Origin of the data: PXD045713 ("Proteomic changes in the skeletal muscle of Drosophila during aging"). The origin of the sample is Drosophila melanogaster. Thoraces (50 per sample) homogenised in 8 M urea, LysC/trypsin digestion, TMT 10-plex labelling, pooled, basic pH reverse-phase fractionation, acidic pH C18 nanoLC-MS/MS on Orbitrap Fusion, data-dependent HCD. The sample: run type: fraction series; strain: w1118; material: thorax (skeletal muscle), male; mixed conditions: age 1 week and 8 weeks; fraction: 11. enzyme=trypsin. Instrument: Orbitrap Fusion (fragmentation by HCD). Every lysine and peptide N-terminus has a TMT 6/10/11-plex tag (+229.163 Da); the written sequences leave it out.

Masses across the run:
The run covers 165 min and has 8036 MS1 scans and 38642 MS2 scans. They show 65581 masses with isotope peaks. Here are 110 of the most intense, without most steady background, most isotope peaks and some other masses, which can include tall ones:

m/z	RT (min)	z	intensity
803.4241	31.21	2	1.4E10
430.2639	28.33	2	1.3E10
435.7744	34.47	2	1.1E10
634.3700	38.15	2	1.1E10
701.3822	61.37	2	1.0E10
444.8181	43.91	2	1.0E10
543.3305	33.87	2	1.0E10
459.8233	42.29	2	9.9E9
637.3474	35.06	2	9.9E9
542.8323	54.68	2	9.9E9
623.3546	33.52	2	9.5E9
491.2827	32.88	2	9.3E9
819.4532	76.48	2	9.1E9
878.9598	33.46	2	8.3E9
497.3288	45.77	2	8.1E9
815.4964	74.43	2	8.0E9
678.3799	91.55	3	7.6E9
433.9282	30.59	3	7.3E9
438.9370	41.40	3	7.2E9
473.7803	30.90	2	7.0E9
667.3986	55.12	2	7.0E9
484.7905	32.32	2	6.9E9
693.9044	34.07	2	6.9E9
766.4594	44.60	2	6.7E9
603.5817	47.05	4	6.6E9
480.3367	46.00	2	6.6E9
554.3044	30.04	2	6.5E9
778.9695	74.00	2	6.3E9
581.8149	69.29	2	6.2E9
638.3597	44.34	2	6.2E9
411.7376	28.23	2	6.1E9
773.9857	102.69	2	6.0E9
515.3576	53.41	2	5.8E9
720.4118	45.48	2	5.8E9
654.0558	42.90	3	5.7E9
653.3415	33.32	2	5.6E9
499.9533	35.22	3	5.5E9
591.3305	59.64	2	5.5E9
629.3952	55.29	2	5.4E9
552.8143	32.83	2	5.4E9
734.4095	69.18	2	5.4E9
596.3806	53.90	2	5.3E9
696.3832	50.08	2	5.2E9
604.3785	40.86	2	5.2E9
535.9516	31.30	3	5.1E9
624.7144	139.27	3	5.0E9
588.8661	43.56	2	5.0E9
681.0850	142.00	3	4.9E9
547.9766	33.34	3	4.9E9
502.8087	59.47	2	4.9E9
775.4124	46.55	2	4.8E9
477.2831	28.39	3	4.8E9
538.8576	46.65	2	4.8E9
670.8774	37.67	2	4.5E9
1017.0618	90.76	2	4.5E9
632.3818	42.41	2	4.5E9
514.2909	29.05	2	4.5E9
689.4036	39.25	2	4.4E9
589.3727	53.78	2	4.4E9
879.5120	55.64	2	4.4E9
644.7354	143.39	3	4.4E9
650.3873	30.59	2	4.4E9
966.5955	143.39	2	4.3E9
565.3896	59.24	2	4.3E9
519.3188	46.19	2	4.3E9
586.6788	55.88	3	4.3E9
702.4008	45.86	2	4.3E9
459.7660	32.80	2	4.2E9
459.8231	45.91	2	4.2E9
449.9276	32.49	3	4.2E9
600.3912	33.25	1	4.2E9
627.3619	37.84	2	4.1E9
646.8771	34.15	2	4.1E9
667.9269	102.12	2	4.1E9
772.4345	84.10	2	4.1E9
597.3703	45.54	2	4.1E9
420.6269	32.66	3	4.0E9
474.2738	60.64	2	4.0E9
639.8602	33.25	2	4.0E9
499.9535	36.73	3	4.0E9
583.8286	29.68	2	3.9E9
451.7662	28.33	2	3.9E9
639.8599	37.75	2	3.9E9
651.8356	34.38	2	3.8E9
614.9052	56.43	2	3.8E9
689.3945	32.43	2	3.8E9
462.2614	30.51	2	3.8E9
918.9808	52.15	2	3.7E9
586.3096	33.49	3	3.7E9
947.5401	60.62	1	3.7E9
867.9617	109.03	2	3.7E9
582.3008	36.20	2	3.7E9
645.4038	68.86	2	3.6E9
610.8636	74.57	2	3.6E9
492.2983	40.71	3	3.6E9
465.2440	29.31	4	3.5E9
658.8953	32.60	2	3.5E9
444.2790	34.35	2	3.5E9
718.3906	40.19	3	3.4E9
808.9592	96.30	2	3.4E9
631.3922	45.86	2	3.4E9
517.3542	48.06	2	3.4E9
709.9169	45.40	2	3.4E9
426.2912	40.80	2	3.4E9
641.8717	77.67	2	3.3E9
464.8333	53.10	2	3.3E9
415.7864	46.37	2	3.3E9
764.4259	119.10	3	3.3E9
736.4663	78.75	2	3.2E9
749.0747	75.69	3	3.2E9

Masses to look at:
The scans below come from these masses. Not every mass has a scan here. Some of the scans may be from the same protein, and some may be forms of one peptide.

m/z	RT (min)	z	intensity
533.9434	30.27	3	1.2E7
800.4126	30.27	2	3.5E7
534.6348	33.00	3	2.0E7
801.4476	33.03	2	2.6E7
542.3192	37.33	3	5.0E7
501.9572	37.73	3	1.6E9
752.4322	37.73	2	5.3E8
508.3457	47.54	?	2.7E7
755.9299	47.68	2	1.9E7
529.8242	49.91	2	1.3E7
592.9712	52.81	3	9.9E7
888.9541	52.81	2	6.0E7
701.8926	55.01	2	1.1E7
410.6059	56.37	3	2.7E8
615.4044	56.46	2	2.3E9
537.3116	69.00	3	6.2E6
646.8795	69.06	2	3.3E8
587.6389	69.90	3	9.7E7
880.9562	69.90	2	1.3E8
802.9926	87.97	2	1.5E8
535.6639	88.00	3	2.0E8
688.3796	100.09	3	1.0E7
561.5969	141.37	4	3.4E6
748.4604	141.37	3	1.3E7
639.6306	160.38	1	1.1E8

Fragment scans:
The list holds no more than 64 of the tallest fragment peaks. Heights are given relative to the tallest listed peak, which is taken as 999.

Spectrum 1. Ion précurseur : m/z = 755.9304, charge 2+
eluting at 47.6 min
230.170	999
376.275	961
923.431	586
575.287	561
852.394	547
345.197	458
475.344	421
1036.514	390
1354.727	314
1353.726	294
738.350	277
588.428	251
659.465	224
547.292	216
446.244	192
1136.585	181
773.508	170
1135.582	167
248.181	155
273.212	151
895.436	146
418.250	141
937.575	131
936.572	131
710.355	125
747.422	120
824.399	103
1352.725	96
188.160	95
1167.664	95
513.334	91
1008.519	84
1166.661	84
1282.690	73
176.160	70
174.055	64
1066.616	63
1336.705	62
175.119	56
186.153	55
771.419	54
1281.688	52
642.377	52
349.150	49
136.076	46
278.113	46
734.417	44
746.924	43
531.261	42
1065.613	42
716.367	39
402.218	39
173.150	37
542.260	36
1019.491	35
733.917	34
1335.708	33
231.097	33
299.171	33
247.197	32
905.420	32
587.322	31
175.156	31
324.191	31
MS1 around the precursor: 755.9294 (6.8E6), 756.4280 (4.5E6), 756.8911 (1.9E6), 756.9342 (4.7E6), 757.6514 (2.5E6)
Peptide candidates:
* DTEYNALVK [0.99]
From: Neurabin-1 (Spn, M9NFI9)
Interpreted peaks:
mz,ion
376.275,y1
475.344,y2
588.428,y3
659.465,y4
773.508,y5
936.572,y6
1065.613,y7
1166.661,y8
345.197,b1
446.244,b2
575.287,b3
738.350,b4
852.394,b5
923.431,b6
1036.514,b7
1135.582,b8
905.420,b6-H2O
1019.491,b7-NH3
418.250,a2
547.292,a3
710.355,a4
824.399,a5
895.436,a6
1008.519,a7
746.924,p-H2O 2+
747.422,p-NH3 2+
231.097,int TE
278.113,int YN
299.171,int NAL
349.150,int YNA
136.076,imm(Y)
230.170,whole tag
937.575,y6 M+1
1136.585,b8 M+1
1167.664,y8 M+1

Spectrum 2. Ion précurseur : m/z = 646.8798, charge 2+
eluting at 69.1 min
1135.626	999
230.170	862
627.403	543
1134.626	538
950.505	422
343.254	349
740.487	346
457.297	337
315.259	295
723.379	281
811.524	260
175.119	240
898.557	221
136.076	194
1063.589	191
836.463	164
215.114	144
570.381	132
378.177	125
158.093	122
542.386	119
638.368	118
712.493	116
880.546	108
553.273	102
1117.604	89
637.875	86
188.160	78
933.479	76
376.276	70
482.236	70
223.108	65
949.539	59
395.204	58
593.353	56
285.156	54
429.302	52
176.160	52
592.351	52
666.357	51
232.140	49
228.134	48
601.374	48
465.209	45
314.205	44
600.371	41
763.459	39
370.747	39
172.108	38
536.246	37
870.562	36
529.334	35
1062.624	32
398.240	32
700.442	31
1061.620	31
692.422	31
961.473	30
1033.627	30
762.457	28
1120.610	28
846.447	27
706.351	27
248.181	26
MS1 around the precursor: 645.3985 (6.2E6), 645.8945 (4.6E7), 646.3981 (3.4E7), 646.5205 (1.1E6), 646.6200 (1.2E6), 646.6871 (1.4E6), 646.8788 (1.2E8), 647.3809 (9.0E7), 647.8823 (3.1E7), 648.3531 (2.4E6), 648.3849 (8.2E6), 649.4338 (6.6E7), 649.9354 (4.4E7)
Peptide candidates:
* LNLGIASYGR [0.99]
From: Chitinase-like protein Idgf1 (Idgf1, Q8MM24)
Interpreted peaks:
mz,ion
175.119,y1
232.140,y2
395.204,y3
482.236,y4
553.273,y5
666.357,y6
723.379,y7
836.463,y8
950.505,y9
343.254,b1
457.297,b2
570.381,b3
627.403,b4
740.487,b5
811.524,b6
898.557,b7
1061.620,b8
158.093,y1-NH3
215.114,y2-NH3
378.177,y3-NH3
465.209,y4-NH3
536.246,y5-NH3
706.351,y7-NH3
933.479,y9-NH3
880.546,b7-H2O
315.259,a1
429.302,a2
542.386,a3
712.493,a5
870.562,a7
1033.627,a8
637.875,p-H2O 2+
638.368,p-NH3 2+
228.134,int NL
285.156,int NLG
398.240,int NLGI
136.076,imm(Y)
230.170,whole tag
1062.624,b8 M+1

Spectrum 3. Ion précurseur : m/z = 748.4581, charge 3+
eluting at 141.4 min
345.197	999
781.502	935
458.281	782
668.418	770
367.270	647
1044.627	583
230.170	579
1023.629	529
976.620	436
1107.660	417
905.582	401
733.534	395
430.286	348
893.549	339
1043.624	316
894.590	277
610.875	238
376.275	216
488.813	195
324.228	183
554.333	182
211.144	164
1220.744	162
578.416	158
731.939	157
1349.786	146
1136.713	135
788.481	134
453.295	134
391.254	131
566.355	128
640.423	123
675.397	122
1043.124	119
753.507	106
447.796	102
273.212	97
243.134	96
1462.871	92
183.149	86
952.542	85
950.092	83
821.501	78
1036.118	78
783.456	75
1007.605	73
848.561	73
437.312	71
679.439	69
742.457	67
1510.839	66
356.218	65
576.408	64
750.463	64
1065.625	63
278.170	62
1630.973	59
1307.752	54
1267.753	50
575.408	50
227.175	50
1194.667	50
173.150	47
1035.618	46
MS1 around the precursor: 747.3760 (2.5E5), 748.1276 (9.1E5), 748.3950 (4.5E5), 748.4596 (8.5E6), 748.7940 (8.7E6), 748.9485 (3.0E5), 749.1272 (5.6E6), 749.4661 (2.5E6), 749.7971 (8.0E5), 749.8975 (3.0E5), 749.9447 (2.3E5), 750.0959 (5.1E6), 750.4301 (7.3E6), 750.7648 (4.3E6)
Peptide candidates:
* DLPLLLEIMAGDKK [0.99]
From: AT07710p (Dmel\CG7910, Q9VHW0)
Interpreted peaks:
mz,ion
376.275,y1
733.534,y2
367.270,y2 2+
848.561,y3
905.582,y4
453.295,y4 2+
976.620,y5
488.813,y5 2+
1107.660,y6
554.333,y6 2+
1220.744,y7
610.875,y7 2+
1349.786,y8
675.397,y8 2+
1462.871,y9
731.939,y9 2+
788.481,y10 2+
893.549,y12 2+
950.092,y13 2+
345.197,b1
458.281,b2
668.418,b4
781.502,b5
894.590,b6
1023.629,b7
1136.713,b8
1267.753,b9
1510.839,b12
430.286,a2
640.423,a4
753.507,a5
742.457,p-H2O 3+
183.149,int LP-CO
211.144,int LP
227.175,int LL
243.134,int LE
324.228,int LPL
356.218,int LLE
437.312,int LPLL
566.355,int PLLLE
679.439,int PLLLEI
230.170,whole tag

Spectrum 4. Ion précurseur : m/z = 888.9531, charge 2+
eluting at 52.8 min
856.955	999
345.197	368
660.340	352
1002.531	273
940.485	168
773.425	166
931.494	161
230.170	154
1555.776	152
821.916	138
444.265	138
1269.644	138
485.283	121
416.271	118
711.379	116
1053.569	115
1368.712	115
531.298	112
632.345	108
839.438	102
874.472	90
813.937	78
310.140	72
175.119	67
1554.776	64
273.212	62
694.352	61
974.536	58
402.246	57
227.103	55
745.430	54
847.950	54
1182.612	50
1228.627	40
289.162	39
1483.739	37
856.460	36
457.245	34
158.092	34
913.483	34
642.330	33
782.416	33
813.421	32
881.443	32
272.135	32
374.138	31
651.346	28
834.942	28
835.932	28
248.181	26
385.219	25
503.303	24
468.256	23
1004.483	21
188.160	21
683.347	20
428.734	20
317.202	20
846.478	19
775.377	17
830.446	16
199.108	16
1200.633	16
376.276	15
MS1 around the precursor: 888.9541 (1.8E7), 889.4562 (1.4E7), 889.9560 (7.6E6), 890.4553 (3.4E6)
Peptide candidates:
* DVSEITGAPEM[Oxidation]LGGR [0.99]
From: Bifunctional purine biosynthesis protein ATIC (BEST:GH11240, Q9VC18)
Interpreted peaks:
mz,ion
175.119,y1
289.162,y3
402.246,y4
775.377,y7
1004.483,y10
345.197,b1
444.265,b2
531.298,b3
660.340,b4
773.425,b5
874.472,b6
931.494,b7
1002.531,b8
1228.627,b10
158.092,y1-NH3
272.135,y3-NH3
385.219,y4-NH3
485.283,y5-CH4SO
711.379,y7-CH4SO
782.416,y8-CH4SO
839.438,y9-CH4SO
940.485,y10-CH4SO
1053.569,y11-CH4SO
1182.612,y12-CH4SO
1269.644,y13-CH4SO
1368.712,y14-CH4SO
642.330,b4-H2O
856.460,b6-H2O
913.483,b7-H2O
317.202,a1
416.271,a2
503.303,a3
632.345,a4
745.430,a5
846.478,a6
974.536,a8
1200.633,a10
856.955,p-CH4SO 2+
374.138,int PEM[Oxidation]
230.170,whole tag

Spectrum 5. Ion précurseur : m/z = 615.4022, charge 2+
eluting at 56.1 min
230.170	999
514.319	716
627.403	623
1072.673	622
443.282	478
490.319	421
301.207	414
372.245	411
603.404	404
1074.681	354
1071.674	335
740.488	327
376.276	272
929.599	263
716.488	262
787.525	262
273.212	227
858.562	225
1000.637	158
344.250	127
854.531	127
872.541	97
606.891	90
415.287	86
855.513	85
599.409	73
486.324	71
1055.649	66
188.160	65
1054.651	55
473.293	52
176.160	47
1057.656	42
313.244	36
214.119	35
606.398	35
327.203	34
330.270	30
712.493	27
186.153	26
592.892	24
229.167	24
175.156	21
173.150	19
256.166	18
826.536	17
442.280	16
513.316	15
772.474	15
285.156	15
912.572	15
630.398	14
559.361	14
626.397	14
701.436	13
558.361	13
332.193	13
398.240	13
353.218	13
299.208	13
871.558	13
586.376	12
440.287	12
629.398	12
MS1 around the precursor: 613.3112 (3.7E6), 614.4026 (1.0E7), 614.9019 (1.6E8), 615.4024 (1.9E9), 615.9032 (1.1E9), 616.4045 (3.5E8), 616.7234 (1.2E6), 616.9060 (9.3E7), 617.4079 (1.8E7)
Peptide candidates:
* AAAALLNK [0.99]
From: LP08340p (A9UNH0)
Interpreted peaks:
mz,ion
376.276,y1
490.319,y2
603.404,y3
716.488,y4
787.525,y5
858.562,y6
929.599,y7
301.207,b1
372.245,b2
443.282,b3
514.319,b4
627.403,b5
740.488,b6
854.531,b7
473.293,y2-NH3
586.376,y3-NH3
912.572,y7-NH3
273.212,a1
344.250,a2
415.287,a3
486.324,a4
599.409,a5
712.493,a6
826.536,a7
606.398,p-H2O 2+
606.891,p-NH3 2+
214.119,int AAA
256.166,int AAL
327.203,int AAAL
230.170,whole tag

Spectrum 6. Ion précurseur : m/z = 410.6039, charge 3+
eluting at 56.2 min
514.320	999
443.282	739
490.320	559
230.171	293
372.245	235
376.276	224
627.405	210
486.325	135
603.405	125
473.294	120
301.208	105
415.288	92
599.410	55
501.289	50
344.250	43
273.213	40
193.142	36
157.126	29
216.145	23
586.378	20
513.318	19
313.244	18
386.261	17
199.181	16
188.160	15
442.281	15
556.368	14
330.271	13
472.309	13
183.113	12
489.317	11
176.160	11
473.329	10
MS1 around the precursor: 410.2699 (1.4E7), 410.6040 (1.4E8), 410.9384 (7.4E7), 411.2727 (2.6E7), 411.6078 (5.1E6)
The same neutral mass as scan 5, in a different charge state and at about the same time. Recurring here: scan 5's b1, b2, b3, b4, b5, y1, y2 and y3.
Peptide candidates:
* AAAALLNK [0.99]
From: LP08340p (A9UNH0)
Interpreted peaks:
mz,ion
376.276,y1
490.320,y2
603.405,y3
301.208,b1
372.245,b2
443.282,b3
514.320,b4
627.405,b5
472.309,y2-H2O
473.294,y2-NH3
586.378,y3-NH3
273.213,a1
344.250,a2
415.288,a3
486.325,a4
599.410,a5
230.171,whole tag

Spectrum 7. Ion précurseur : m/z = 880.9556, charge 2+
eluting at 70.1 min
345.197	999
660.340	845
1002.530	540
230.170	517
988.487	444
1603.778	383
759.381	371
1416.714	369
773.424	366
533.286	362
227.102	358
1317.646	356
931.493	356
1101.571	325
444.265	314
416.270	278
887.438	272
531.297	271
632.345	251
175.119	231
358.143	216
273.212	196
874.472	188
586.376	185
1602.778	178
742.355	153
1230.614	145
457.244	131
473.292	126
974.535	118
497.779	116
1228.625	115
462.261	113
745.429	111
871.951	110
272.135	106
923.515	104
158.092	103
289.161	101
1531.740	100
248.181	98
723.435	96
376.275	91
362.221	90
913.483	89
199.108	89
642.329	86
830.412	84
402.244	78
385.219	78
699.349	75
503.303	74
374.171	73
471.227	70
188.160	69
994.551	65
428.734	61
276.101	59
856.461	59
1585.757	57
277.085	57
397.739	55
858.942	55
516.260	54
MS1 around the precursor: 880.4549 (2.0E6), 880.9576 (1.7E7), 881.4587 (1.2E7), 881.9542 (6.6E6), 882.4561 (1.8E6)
Compared with scan 4, the neutral mass is about 15.99 Da lighter. Recurring here: that scan's b5, b6, b7, b8, b10, y1, y3 and y4. Shifted by that mass: that scan's y7 to 759.381, y10 to 988.487.
Peptide candidates:
* DVSEITGAPEMLGGR [0.99]
From: Bifunctional purine biosynthesis protein ATIC (BEST:GH11240, Q9VC18)
Interpreted peaks:
mz,ion
175.119,y1
289.161,y3
402.244,y4
533.286,y5
759.381,y7
830.412,y8
887.438,y9
988.487,y10
1101.571,y11
1230.614,y12
1317.646,y13
1416.714,y14
345.197,b1
444.265,b2
531.297,b3
660.340,b4
773.424,b5
874.472,b6
931.493,b7
1002.530,b8
1228.625,b10
158.092,y1-NH3
272.135,y3-NH3
385.219,y4-NH3
516.260,y5-NH3
742.355,y7-NH3
642.329,b4-H2O
856.461,b6-H2O
913.483,b7-H2O
416.270,a2
503.303,a3
632.345,a4
745.429,a5
974.535,a8
871.951,p-H2O 2+
199.108,int PE-CO
227.102,int PE
358.143,int PEM
471.227,int PEML
230.170,whole tag

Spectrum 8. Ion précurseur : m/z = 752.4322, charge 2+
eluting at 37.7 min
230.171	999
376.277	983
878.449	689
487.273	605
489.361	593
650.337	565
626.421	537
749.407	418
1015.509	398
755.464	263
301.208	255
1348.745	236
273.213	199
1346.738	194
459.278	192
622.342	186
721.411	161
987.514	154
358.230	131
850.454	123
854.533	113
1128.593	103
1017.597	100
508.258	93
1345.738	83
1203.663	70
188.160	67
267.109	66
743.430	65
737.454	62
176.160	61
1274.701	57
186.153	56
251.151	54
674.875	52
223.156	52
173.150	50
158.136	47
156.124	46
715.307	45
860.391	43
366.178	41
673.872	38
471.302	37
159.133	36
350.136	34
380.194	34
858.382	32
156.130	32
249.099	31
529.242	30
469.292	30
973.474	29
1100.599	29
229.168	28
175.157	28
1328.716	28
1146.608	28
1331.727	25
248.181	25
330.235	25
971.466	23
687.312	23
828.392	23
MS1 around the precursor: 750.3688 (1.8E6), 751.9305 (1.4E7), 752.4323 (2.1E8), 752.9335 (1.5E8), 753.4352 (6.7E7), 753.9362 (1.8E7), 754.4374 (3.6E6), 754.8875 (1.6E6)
Peptide candidates:
* AGEYVEHIK [0.99]
From: Maltase A1 (Mal-A1, P07190)
Interpreted peaks:
mz,ion
376.277,y1
489.361,y2
626.421,y3
755.464,y4
854.533,y5
1017.597,y6
1203.663,y8
301.208,b1
358.230,b2
487.273,b3
650.337,b4
749.407,b5
878.449,b6
1015.509,b7
508.258,b7 2+
1128.593,b8
737.454,y4-H2O
273.213,a1
330.235,a2
459.278,a3
622.342,a4
721.411,a5
850.454,a6
987.514,a7
1100.599,a8
743.430,p-H2O 2+
223.156,int HI-CO
249.099,int EH-H2O
251.151,int HI
267.109,int EH
350.136,int GEY
366.178,int VEH
380.194,int EHI
529.242,int YVEH
230.171,whole tag

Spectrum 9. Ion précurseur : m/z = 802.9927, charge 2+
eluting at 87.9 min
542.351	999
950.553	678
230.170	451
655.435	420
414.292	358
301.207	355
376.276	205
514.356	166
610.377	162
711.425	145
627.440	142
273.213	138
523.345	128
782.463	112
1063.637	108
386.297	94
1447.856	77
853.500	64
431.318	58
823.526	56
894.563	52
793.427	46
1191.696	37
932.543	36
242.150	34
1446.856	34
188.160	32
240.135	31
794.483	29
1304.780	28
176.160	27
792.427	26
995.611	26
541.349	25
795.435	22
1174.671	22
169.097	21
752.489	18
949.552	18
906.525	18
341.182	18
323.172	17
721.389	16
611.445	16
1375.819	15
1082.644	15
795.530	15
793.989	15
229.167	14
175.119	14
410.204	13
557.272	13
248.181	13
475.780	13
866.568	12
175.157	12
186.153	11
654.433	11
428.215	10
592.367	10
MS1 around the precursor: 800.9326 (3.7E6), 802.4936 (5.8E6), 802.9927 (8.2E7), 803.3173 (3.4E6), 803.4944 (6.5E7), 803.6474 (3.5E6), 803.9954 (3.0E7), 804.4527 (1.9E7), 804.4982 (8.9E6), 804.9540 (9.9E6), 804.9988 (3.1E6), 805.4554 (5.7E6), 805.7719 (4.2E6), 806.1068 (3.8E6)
Peptide candidates:
* ALQLPAATSFK [0.99]
From: Bifunctional purine biosynthesis protein ATIC (BEST:GH11240, Q9VC18)
Interpreted peaks:
mz,ion
376.276,y1
523.345,y2
610.377,y3
711.425,y4
782.463,y5
853.500,y6
950.553,y7
475.780,y7 2+
1063.637,y8
1191.696,y9
1304.780,y10
301.207,b1
414.292,b2
542.351,b3
655.435,b4
752.489,b5
823.526,b6
894.563,b7
995.611,b8
1082.644,b9
592.367,y3-H2O
932.543,y7-H2O
1174.671,y9-NH3
273.213,a1
386.297,a2
514.356,a3
627.440,a4
795.530,a6
866.568,a7
793.989,p-H2O 2+
794.483,p-NH3 2+
169.097,int PA
240.135,int PAA
242.150,int LQ
341.182,int PAAT
428.215,int PAATS
230.170,whole tag

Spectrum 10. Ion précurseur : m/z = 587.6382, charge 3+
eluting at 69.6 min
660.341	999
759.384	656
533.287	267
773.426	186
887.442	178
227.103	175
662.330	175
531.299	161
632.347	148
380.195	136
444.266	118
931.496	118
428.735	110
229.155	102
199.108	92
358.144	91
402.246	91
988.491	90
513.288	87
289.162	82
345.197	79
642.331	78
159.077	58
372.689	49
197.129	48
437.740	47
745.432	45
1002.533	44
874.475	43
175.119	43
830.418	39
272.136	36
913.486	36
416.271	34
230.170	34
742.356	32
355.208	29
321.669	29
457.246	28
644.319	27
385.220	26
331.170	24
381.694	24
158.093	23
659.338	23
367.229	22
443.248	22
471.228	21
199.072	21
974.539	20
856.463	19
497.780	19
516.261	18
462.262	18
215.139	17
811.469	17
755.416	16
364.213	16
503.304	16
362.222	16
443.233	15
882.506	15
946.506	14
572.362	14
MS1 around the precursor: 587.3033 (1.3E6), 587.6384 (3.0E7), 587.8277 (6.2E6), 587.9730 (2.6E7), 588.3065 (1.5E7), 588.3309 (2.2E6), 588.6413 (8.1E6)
The same neutral mass as scan 7, at another charge and at about the same time. Shared peaks include scan 7's y1, y3, y4, y5, y7, y8, y9 and y10.
Peptide candidates:
* DVSEITGAPEMLGGR [0.99]
From: Bifunctional purine biosynthesis protein ATIC (BEST:GH11240, Q9VC18)
Interpreted peaks:
mz,ion
175.119,y1
289.162,y3
402.246,y4
533.287,y5
662.330,y6
759.384,y7
380.195,y7 2+
830.418,y8
887.442,y9
988.491,y10
345.197,b1
444.266,b2
531.299,b3
660.341,b4
773.426,b5
874.475,b6
931.496,b7
1002.533,b8
158.093,y1-NH3
272.136,y3-NH3
385.220,y4-NH3
516.261,y5-NH3
644.319,y6-H2O
742.356,y7-NH3
513.288,b3-H2O
642.331,b4-H2O
755.416,b5-H2O
856.463,b6-H2O
913.486,b7-H2O
416.271,a2
503.304,a3
632.347,a4
745.432,a5
974.539,a8
159.077,int TG
197.129,int IT-H2O
199.108,int PE-CO
215.139,int IT
227.103,int PE
358.144,int PEM
471.228,int PEML
230.170,whole tag

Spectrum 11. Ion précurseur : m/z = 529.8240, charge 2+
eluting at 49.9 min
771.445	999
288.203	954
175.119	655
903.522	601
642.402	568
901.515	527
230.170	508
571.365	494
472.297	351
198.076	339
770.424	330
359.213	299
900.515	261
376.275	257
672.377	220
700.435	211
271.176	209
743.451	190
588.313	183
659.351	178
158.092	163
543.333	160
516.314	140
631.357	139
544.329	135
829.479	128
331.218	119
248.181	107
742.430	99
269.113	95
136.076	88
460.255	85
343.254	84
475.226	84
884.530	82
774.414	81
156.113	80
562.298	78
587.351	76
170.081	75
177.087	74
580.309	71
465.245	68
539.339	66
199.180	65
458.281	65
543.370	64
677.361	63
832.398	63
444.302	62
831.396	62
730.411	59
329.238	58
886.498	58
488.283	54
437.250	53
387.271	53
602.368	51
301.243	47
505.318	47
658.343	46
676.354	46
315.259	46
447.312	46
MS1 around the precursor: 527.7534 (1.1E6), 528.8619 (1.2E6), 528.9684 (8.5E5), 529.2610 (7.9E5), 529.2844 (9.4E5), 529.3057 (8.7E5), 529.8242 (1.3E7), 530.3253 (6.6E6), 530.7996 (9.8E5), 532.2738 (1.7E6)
Peptide candidates:
* ELVAELR [0.95]
From: RE67480p (CG5116, Q8SYD1)
Interpreted peaks:
mz,ion
175.119,y1
288.203,y2
488.283,y4
587.351,y5
700.435,y6
359.213,b1
472.297,b2
571.365,b3
642.402,b4
771.445,b5
884.530,b6
158.092,y1-NH3
271.176,y2-NH3
331.218,a1
444.302,a2
543.370,a3
743.451,a5
230.170,whole tag

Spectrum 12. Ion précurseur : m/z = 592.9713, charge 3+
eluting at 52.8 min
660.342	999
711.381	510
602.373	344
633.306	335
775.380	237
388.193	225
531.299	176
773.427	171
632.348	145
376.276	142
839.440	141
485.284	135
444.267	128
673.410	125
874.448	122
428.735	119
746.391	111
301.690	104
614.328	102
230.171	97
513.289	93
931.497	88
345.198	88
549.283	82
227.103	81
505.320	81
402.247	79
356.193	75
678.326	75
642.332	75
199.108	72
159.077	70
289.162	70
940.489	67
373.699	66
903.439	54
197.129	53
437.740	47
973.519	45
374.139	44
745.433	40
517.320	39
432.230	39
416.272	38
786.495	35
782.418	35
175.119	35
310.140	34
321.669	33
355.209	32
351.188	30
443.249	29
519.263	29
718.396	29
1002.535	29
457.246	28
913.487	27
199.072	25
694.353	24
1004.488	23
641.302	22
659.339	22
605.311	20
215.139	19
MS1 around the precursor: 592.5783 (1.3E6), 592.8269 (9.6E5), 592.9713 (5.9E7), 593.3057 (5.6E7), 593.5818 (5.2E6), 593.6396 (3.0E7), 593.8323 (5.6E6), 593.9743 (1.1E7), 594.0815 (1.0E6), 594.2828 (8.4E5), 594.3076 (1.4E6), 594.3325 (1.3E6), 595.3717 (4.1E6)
The same neutral mass as scan 4, at another charge and at about the same time. Recurring here: that scan's b5, b7, b8, y1, y3, y4, y7 and y10.
Peptide candidates:
* DVSEITGAPEM[Oxidation]LGGR [0.99]
From: Bifunctional purine biosynthesis protein ATIC (BEST:GH11240, Q9VC18)
Interpreted peaks:
mz,ion
175.119,y1
289.162,y3
402.247,y4
549.283,y5
678.326,y6
775.380,y7
388.193,y7 2+
903.439,y9
1004.488,y10
345.198,b1
444.267,b2
531.299,b3
660.342,b4
773.427,b5
931.497,b7
1002.535,b8
485.284,y5-CH4SO
614.328,y6-CH4SO
711.381,y7-CH4SO
356.193,y7-CH4SO 2+
782.418,y8-CH4SO
839.440,y9-CH4SO
940.489,y10-CH4SO
513.289,b3-H2O
642.332,b4-H2O
913.487,b7-H2O
416.272,a2
632.348,a4
745.433,a5
159.077,int TG
197.129,int IT-H2O
199.108,int PE-CO
215.139,int IT
227.103,int PE
374.139,int PEM[Oxidation]
230.171,whole tag

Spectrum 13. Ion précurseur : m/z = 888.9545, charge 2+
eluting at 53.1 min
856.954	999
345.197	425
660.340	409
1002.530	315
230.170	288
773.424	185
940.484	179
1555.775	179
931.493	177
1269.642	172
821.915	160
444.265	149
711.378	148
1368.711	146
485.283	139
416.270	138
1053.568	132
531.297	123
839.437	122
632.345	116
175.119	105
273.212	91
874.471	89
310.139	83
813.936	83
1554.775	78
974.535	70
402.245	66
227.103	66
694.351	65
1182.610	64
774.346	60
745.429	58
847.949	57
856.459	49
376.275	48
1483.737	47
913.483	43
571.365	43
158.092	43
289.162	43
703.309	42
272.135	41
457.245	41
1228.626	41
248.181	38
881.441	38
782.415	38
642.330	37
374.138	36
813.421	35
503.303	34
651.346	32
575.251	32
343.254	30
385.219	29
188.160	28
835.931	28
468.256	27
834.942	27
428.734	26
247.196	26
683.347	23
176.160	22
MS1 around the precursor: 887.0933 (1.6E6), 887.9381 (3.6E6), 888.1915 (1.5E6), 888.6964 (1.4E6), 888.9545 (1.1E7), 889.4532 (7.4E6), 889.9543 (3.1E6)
Same neutral mass as scan 12, in a different charge state and at about the same time. Recurring here: scan 12's b3, b4, b5, b7, b8, y1, y3 and y4.
Peptide candidates:
* DVSEITGAPEM[Oxidation]LGGR [0.99]
From: Bifunctional purine biosynthesis protein ATIC (BEST:GH11240, Q9VC18)
Interpreted peaks:
mz,ion
175.119,y1
289.162,y3
402.245,y4
345.197,b1
444.265,b2
531.297,b3
660.340,b4
773.424,b5
874.471,b6
931.493,b7
1002.530,b8
1228.626,b10
158.092,y1-NH3
272.135,y3-NH3
385.219,y4-NH3
485.283,y5-CH4SO
711.378,y7-CH4SO
782.415,y8-CH4SO
839.437,y9-CH4SO
940.484,y10-CH4SO
1053.568,y11-CH4SO
1182.610,y12-CH4SO
1269.642,y13-CH4SO
1368.711,y14-CH4SO
642.330,b4-H2O
856.459,b6-H2O
913.483,b7-H2O
416.270,a2
503.303,a3
632.345,a4
745.429,a5
974.535,a8
856.954,p-CH4SO 2+
374.138,int PEM[Oxidation]
230.170,whole tag

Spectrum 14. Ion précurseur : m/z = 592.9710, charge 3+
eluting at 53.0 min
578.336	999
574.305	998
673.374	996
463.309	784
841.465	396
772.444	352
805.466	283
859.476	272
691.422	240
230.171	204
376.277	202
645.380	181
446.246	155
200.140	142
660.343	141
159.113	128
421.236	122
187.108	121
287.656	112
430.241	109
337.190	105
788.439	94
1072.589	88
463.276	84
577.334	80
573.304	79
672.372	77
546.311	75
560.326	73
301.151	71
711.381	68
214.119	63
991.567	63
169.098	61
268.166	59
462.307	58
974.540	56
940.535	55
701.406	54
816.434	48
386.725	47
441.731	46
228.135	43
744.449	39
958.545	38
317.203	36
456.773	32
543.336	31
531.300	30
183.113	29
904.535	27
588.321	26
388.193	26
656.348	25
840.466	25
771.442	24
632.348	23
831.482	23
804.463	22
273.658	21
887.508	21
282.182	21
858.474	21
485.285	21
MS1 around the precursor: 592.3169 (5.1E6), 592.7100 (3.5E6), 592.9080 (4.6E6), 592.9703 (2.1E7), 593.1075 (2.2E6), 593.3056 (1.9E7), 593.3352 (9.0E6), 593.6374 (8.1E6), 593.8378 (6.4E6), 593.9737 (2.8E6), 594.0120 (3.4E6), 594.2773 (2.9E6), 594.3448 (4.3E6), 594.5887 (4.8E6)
Same precursor as scan 12 and at about the same time. The peaks in common include scan 12's b3, b4 and y7 2+.
Peptide candidates:
* DVSEITGAPEM[Oxidation]LGGR [0.55]
* other [0.45]
From: Bifunctional purine biosynthesis protein ATIC (BEST:GH11240, Q9VC18), if the peptide is right
Interpreted peaks:
mz,ion
388.193,y7 2+
531.300,b3
660.343,b4
485.285,y5-CH4SO
711.381,y7-CH4SO
317.203,a1
632.348,a4
230.171,whole tag

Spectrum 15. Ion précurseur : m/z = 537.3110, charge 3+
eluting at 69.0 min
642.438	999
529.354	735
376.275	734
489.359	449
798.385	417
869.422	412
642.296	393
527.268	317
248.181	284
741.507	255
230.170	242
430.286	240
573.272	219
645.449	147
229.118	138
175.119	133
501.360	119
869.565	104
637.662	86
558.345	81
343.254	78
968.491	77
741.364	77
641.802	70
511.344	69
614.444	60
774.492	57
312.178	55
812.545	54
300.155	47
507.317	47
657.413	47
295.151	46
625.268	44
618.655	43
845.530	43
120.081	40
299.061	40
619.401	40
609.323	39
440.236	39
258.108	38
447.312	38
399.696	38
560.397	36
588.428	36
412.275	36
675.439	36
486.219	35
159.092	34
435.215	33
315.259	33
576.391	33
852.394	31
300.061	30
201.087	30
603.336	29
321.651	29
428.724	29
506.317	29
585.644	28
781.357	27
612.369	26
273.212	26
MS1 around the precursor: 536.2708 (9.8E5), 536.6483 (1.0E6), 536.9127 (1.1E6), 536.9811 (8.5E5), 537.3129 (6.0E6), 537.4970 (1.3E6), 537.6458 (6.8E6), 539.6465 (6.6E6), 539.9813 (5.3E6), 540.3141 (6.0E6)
Peptide candidates:
* LSVLVAGVDSQHR [0.99]
From: alpha-glucosidase (CG14934-RA, B5RJ23)
Interpreted peaks:
mz,ion
175.119,y1
312.178,y2
440.236,y3
527.268,y4
642.296,y5
321.651,y5 2+
741.364,y6
798.385,y7
399.696,y7 2+
869.422,y8
435.215,y8 2+
968.491,y9
343.254,b1
430.286,b2
529.354,b3
642.438,b4
741.507,b5
812.545,b6
869.565,b7
295.151,y2-NH3
625.268,y5-NH3
781.357,y7-NH3
852.394,y8-NH3
412.275,b2-H2O
511.344,b3-H2O
315.259,a1
501.360,a3
614.444,a4
230.170,whole tag

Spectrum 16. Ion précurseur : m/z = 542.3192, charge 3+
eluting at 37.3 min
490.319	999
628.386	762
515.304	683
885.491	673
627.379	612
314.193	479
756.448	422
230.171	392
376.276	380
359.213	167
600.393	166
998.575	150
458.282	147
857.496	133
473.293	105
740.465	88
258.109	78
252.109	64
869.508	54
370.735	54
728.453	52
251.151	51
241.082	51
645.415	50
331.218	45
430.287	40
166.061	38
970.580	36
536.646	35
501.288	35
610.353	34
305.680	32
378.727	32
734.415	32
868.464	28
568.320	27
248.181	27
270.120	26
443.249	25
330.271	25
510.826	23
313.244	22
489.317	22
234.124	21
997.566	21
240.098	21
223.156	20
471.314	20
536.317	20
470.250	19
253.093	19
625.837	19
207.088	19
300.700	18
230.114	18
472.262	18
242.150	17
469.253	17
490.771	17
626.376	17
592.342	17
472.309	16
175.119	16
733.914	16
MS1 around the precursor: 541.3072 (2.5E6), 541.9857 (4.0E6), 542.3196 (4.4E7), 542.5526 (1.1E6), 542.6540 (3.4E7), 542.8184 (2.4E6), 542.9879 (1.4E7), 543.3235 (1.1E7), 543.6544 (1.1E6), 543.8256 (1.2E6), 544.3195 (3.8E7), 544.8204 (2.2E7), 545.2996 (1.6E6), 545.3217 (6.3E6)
Peptide candidates:
* EVGIQEIHNK [0.99]
From: Elongator complex protein 3 (Elp3, Q9VQZ6)
Interpreted peaks:
mz,ion
376.276,y1
490.319,y2
627.379,y3
314.193,y3 2+
740.465,y4
370.735,y4 2+
869.508,y5
997.566,y6
359.213,b1
458.282,b2
515.304,b3
628.386,b4
756.448,b5
885.491,b6
998.575,b7
568.320,b8 2+
472.309,y2-H2O
473.293,y2-NH3
610.353,y3-NH3
305.680,y3-NH3 2+
490.771,y6-NH3 2+
868.464,b6-NH3
331.218,a1
430.287,a2
600.393,a4
728.453,a5
857.496,a6
970.580,a7
536.317,p-H2O 3+
536.646,p-NH3 3+
223.156,int IH-CO
230.114,int QE-CO
240.098,int QE-H2O
242.150,int IQ
251.151,int IH
252.109,int HN
258.109,int QE
230.171,whole tag

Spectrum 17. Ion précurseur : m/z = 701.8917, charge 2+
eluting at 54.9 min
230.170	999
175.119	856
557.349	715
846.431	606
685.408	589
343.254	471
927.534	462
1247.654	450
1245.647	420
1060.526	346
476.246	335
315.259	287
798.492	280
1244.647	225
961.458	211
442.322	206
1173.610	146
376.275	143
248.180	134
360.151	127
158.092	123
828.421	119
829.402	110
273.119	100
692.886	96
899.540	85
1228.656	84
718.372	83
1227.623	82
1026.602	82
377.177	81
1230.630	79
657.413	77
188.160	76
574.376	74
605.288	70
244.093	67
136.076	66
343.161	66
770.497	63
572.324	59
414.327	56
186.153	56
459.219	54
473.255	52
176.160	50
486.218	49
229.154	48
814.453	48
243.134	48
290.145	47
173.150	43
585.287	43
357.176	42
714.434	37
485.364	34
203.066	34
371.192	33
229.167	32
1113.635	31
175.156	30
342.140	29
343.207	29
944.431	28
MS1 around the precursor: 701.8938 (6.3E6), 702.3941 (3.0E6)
Peptide candidates:
* LVDQLEVSDR [0.99]
From: AT25231p (Strip, Q8IRD5)
Interpreted peaks:
mz,ion
175.119,y1
290.145,y2
377.177,y3
476.246,y4
605.288,y5
718.372,y6
846.431,y7
961.458,y8
1060.526,y9
343.254,b1
442.322,b2
557.349,b3
685.408,b4
798.492,b5
927.534,b6
1026.602,b7
1113.635,b8
1228.656,b9
158.092,y1-NH3
273.119,y2-NH3
360.151,y3-NH3
459.219,y4-NH3
828.421,y7-H2O
829.402,y7-NH3
944.431,y8-NH3
315.259,a1
414.327,a2
657.413,a4
770.497,a5
899.540,a6
692.886,p-H2O 2+
203.066,int SD
243.134,int LE
244.093,int DQ
343.161,int VDQ
357.176,int DQL
371.192,int QLE
486.218,int DQLE
230.170,whole tag

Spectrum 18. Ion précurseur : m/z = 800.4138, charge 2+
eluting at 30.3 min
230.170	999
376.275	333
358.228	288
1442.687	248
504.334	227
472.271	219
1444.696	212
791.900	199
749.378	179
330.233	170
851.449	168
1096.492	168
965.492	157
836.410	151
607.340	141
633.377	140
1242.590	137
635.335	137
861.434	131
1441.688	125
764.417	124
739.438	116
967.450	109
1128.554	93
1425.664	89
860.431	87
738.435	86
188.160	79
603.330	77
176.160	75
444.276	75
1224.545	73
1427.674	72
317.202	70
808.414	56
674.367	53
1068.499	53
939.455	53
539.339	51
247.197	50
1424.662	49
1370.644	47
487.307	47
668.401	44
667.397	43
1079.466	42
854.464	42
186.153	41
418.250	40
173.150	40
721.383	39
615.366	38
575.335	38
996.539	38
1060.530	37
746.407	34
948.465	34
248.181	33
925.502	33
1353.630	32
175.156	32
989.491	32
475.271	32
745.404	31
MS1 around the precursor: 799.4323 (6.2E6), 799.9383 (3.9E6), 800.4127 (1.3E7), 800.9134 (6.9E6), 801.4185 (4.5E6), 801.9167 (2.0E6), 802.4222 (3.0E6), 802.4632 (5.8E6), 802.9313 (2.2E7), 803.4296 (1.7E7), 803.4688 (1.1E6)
Peptide candidates:
* QNYNSMEQK [0.99]
From: RE72291p (GM130, Q8IGK8)
Interpreted peaks:
mz,ion
376.275,y1
504.334,y2
633.377,y3
764.417,y4
851.449,y5
965.492,y6
1128.554,y7
1242.590,y8
358.228,b1
472.271,b2
635.335,b3
749.378,b4
836.410,b5
967.450,b6
1096.492,b7
1224.545,b8
487.307,y2-NH3
615.366,y3-H2O
746.407,y4-H2O
948.465,y6-NH3
1079.466,b7-NH3
330.233,a1
444.276,a2
607.340,a3
721.383,a4
808.414,a5
939.455,a6
1068.499,a7
791.900,p-NH3 2+
230.170,whole tag

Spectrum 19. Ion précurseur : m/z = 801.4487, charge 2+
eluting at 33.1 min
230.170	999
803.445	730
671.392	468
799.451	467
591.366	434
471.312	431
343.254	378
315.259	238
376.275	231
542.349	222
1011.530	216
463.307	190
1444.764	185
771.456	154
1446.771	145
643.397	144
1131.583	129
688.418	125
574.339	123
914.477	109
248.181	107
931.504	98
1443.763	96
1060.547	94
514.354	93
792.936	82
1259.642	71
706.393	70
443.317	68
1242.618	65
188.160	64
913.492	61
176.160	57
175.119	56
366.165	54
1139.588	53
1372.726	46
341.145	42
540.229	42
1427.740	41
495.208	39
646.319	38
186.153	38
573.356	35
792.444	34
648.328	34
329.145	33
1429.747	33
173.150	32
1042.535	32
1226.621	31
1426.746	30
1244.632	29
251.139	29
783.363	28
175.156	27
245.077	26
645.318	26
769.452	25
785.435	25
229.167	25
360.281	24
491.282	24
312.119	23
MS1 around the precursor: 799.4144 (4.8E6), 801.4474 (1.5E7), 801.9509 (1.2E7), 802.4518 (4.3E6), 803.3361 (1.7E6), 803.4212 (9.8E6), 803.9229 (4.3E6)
Peptide candidates:
* LQAEQPDQSK [0.99]
From: RE72291p (GM130, Q8IGK8)
Interpreted peaks:
mz,ion
376.275,y1
463.307,y2
591.366,y3
706.393,y4
803.445,y5
931.504,y6
1060.547,y7
1131.583,y8
1259.642,y9
343.254,b1
471.312,b2
542.349,b3
671.392,b4
799.451,b5
1011.530,b7
1139.588,b8
1226.621,b9
573.356,y3-H2O
574.339,y3-NH3
785.435,y5-H2O
913.492,y6-H2O
914.477,y6-NH3
1042.535,y7-H2O
1242.618,y9-NH3
315.259,a1
443.317,a2
514.354,a3
643.397,a4
771.456,a5
792.444,p-H2O 2+
792.936,p-NH3 2+
329.145,int QAE
341.145,int QPD
230.170,whole tag

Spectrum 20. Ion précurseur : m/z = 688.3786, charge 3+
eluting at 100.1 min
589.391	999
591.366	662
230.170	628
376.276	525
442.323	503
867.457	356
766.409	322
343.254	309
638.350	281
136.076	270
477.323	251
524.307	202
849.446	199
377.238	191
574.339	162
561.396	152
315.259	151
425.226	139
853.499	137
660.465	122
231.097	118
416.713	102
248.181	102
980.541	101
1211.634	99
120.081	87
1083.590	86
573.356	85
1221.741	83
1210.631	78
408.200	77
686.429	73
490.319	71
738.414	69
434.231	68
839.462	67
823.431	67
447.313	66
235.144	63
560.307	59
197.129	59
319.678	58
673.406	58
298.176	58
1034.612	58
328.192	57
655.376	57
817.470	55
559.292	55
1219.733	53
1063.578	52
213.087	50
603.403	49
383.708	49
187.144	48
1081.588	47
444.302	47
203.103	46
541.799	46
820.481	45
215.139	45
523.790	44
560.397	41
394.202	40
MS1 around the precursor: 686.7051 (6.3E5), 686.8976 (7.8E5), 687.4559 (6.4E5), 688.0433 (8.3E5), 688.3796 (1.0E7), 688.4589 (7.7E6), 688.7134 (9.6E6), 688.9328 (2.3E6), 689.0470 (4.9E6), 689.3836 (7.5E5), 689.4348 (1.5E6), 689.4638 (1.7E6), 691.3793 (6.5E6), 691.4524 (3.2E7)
Peptide candidates:
* FFNQTITEYVNTK [0.99]
From: AT25231p (Strip, Q8IRD5)
Interpreted peaks:
mz,ion
376.276,y1
477.323,y2
591.366,y3
853.499,y5
1083.590,y7
377.238,b1
524.307,b2
638.350,b3
766.409,b4
867.457,b5
980.541,b6
1081.588,b7
1210.631,b8
573.356,y3-H2O
574.339,y3-NH3
673.406,y4-NH3
849.446,b5-H2O
1063.578,b7-H2O
738.414,a4
839.462,a5
187.144,int TI-CO
197.129,int TI-H2O
203.103,int TE-CO
213.087,int TE-H2O
215.139,int TI
231.097,int TE
120.081,imm(F)
136.076,imm(Y)
230.170,whole tag
1211.634,b8 M+1

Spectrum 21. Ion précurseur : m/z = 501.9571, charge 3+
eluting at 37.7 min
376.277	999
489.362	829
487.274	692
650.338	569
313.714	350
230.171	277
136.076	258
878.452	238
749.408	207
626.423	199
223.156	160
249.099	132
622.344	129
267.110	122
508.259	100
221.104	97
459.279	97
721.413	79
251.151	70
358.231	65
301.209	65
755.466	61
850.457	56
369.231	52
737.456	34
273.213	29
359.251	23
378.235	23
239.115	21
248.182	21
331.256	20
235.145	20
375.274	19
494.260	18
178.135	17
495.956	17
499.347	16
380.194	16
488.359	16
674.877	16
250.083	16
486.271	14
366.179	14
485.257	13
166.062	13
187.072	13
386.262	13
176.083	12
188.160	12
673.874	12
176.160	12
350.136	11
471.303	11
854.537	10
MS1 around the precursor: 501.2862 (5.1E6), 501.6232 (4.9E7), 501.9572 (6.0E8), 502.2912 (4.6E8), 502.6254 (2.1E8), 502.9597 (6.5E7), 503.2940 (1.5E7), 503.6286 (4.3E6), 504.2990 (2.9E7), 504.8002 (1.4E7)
Same neutral mass as scan 8, at another charge and at about the same time. Recurring here: scan 8's b5, b6, b7 2+, y1, y2, y3, y4 and y5.
Peptide candidates:
* AGEYVEHIK [0.99]
From: Maltase A1 (Mal-A1, P07190)
Interpreted peaks:
mz,ion
376.277,y1
489.362,y2
626.423,y3
313.714,y3 2+
755.466,y4
378.235,y4 2+
854.537,y5
301.209,b1
358.231,b2
487.274,b3
650.338,b4
749.408,b5
878.452,b6
508.259,b7 2+
359.251,y1-NH3
737.456,y4-H2O
369.231,y4-H2O 2+
273.213,a1
459.279,a3
622.344,a4
721.413,a5
850.457,a6
495.956,p-H2O 3+
187.072,int GE
223.156,int HI-CO
239.115,int EH-CO
249.099,int EH-H2O
251.151,int HI
267.110,int EH
350.136,int GEY
366.179,int VEH
380.194,int EHI
136.076,imm(Y)
230.171,whole tag

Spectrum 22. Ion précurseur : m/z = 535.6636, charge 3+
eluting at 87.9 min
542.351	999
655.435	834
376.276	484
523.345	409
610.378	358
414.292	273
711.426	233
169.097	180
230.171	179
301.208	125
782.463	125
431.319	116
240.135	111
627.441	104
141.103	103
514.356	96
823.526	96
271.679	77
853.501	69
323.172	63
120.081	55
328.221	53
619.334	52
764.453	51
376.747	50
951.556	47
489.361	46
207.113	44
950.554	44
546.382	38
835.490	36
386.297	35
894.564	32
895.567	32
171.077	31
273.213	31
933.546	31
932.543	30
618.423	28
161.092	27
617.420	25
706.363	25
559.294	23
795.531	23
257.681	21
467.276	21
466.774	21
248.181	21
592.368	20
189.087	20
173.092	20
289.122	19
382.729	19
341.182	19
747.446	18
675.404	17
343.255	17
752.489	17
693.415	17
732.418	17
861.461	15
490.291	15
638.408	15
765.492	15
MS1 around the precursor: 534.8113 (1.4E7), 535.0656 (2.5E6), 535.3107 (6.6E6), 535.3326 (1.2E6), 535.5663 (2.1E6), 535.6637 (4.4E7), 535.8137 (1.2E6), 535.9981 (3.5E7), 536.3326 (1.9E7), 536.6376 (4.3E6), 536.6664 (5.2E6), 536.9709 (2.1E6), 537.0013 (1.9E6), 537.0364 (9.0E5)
The same neutral mass as scan 9, at another charge and at about the same time. The peaks in common include scan 9's b7, y1, y2, y3, y4, y5, y6 and y7.
Peptide candidates:
* ALQLPAATSFK [0.99]
From: Bifunctional purine biosynthesis protein ATIC (BEST:GH11240, Q9VC18)
Interpreted peaks:
mz,ion
376.276,y1
523.345,y2
610.378,y3
711.426,y4
782.463,y5
853.501,y6
950.554,y7
301.208,b1
414.292,b2
542.351,b3
655.435,b4
752.489,b5
823.526,b6
894.564,b7
592.368,y3-H2O
693.415,y4-H2O
764.453,y5-H2O
382.729,y5-H2O 2+
835.490,y6-H2O
932.543,y7-H2O
466.774,y7-H2O 2+
638.408,b4-NH3
273.213,a1
386.297,a2
514.356,a3
627.441,a4
795.531,a6
141.103,int PA-CO
161.092,int TS-CO
169.097,int PA
171.077,int TS-H2O
173.092,int AT
189.087,int TS
240.135,int PAA
341.182,int PAAT
120.081,imm(F)
230.171,whole tag
467.276,y7-H2O 2+ M+1
895.567,b7 M+1
933.546,y7-H2O M+1
951.556,y7 M+1

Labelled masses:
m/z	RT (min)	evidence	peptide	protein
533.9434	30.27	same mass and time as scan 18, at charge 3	QNYNSMEQK	GM130
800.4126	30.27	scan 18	QNYNSMEQK	GM130
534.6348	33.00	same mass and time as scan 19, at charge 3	LQAEQPDQSK	GM130
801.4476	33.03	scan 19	LQAEQPDQSK	GM130
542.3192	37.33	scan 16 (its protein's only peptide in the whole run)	EVGIQEIHNK	Elp3 (rests on one peptide)
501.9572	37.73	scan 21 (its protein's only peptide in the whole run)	AGEYVEHIK	Mal-A1 (rests on one peptide)
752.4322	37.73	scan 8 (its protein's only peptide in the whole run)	AGEYVEHIK	Mal-A1 (rests on one peptide)
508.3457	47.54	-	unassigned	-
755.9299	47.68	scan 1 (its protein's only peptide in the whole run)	DTEYNALVK	Spn (rests on one peptide)
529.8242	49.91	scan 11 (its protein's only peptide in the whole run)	ELVAELR	RE67480p (Q8SYD1) (rests on one peptide)
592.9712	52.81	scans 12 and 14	DVSEITGAPEM[Oxidation]LGGR	Bifunctional purine biosynthesis protein ATIC (Q9VC18)
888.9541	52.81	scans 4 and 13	DVSEITGAPEM[Oxidation]LGGR	Bifunctional purine biosynthesis protein ATIC (Q9VC18)
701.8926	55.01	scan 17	LVDQLEVSDR	Strip
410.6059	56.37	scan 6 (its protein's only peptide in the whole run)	AAAALLNK	LP08340p (A9UNH0) (rests on one peptide)
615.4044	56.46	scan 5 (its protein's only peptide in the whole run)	AAAALLNK	LP08340p (A9UNH0) (rests on one peptide)
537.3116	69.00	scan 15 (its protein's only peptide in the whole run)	LSVLVAGVDSQHR	alpha-glucosidase (B5RJ23) (rests on one peptide)
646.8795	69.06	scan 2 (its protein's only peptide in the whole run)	LNLGIASYGR	Idgf1 (rests on one peptide)
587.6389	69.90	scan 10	DVSEITGAPEMLGGR	Bifunctional purine biosynthesis protein ATIC (Q9VC18)
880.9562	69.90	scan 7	DVSEITGAPEMLGGR	Bifunctional purine biosynthesis protein ATIC (Q9VC18)
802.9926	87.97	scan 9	ALQLPAATSFK	Bifunctional purine biosynthesis protein ATIC (Q9VC18)
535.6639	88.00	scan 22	ALQLPAATSFK	Bifunctional purine biosynthesis protein ATIC (Q9VC18)
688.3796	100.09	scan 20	FFNQTITEYVNTK	Strip
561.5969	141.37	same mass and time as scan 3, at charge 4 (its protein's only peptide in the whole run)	DLPLLLEIMAGDKK	AT07710p (Q9VHW0) (rests on one peptide)
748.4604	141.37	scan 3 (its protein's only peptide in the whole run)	DLPLLLEIMAGDKK	AT07710p (Q9VHW0) (rests on one peptide)
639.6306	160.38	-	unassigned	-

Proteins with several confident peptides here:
- Scans 4, 7, 9, 10, 12, 13 and 22: 2 peptides of Bifunctional purine biosynthesis protein ATIC (BEST:GH11240, Q9VC18). These scans cover residues 50-64 and 254-264 of its 590 residues. Scan 14 may belong here too.
- Scans 17 and 20: 2 peptides of AT25231p (Strip, Q8IRD5). These scans cover residues 132-141 and 638-650 of its 927 residues.
- Scans 18 and 19: 2 peptides of RE72291p (GM130, Q8IGK8). These scans cover residues 448-457 and 516-524 of its 840 residues.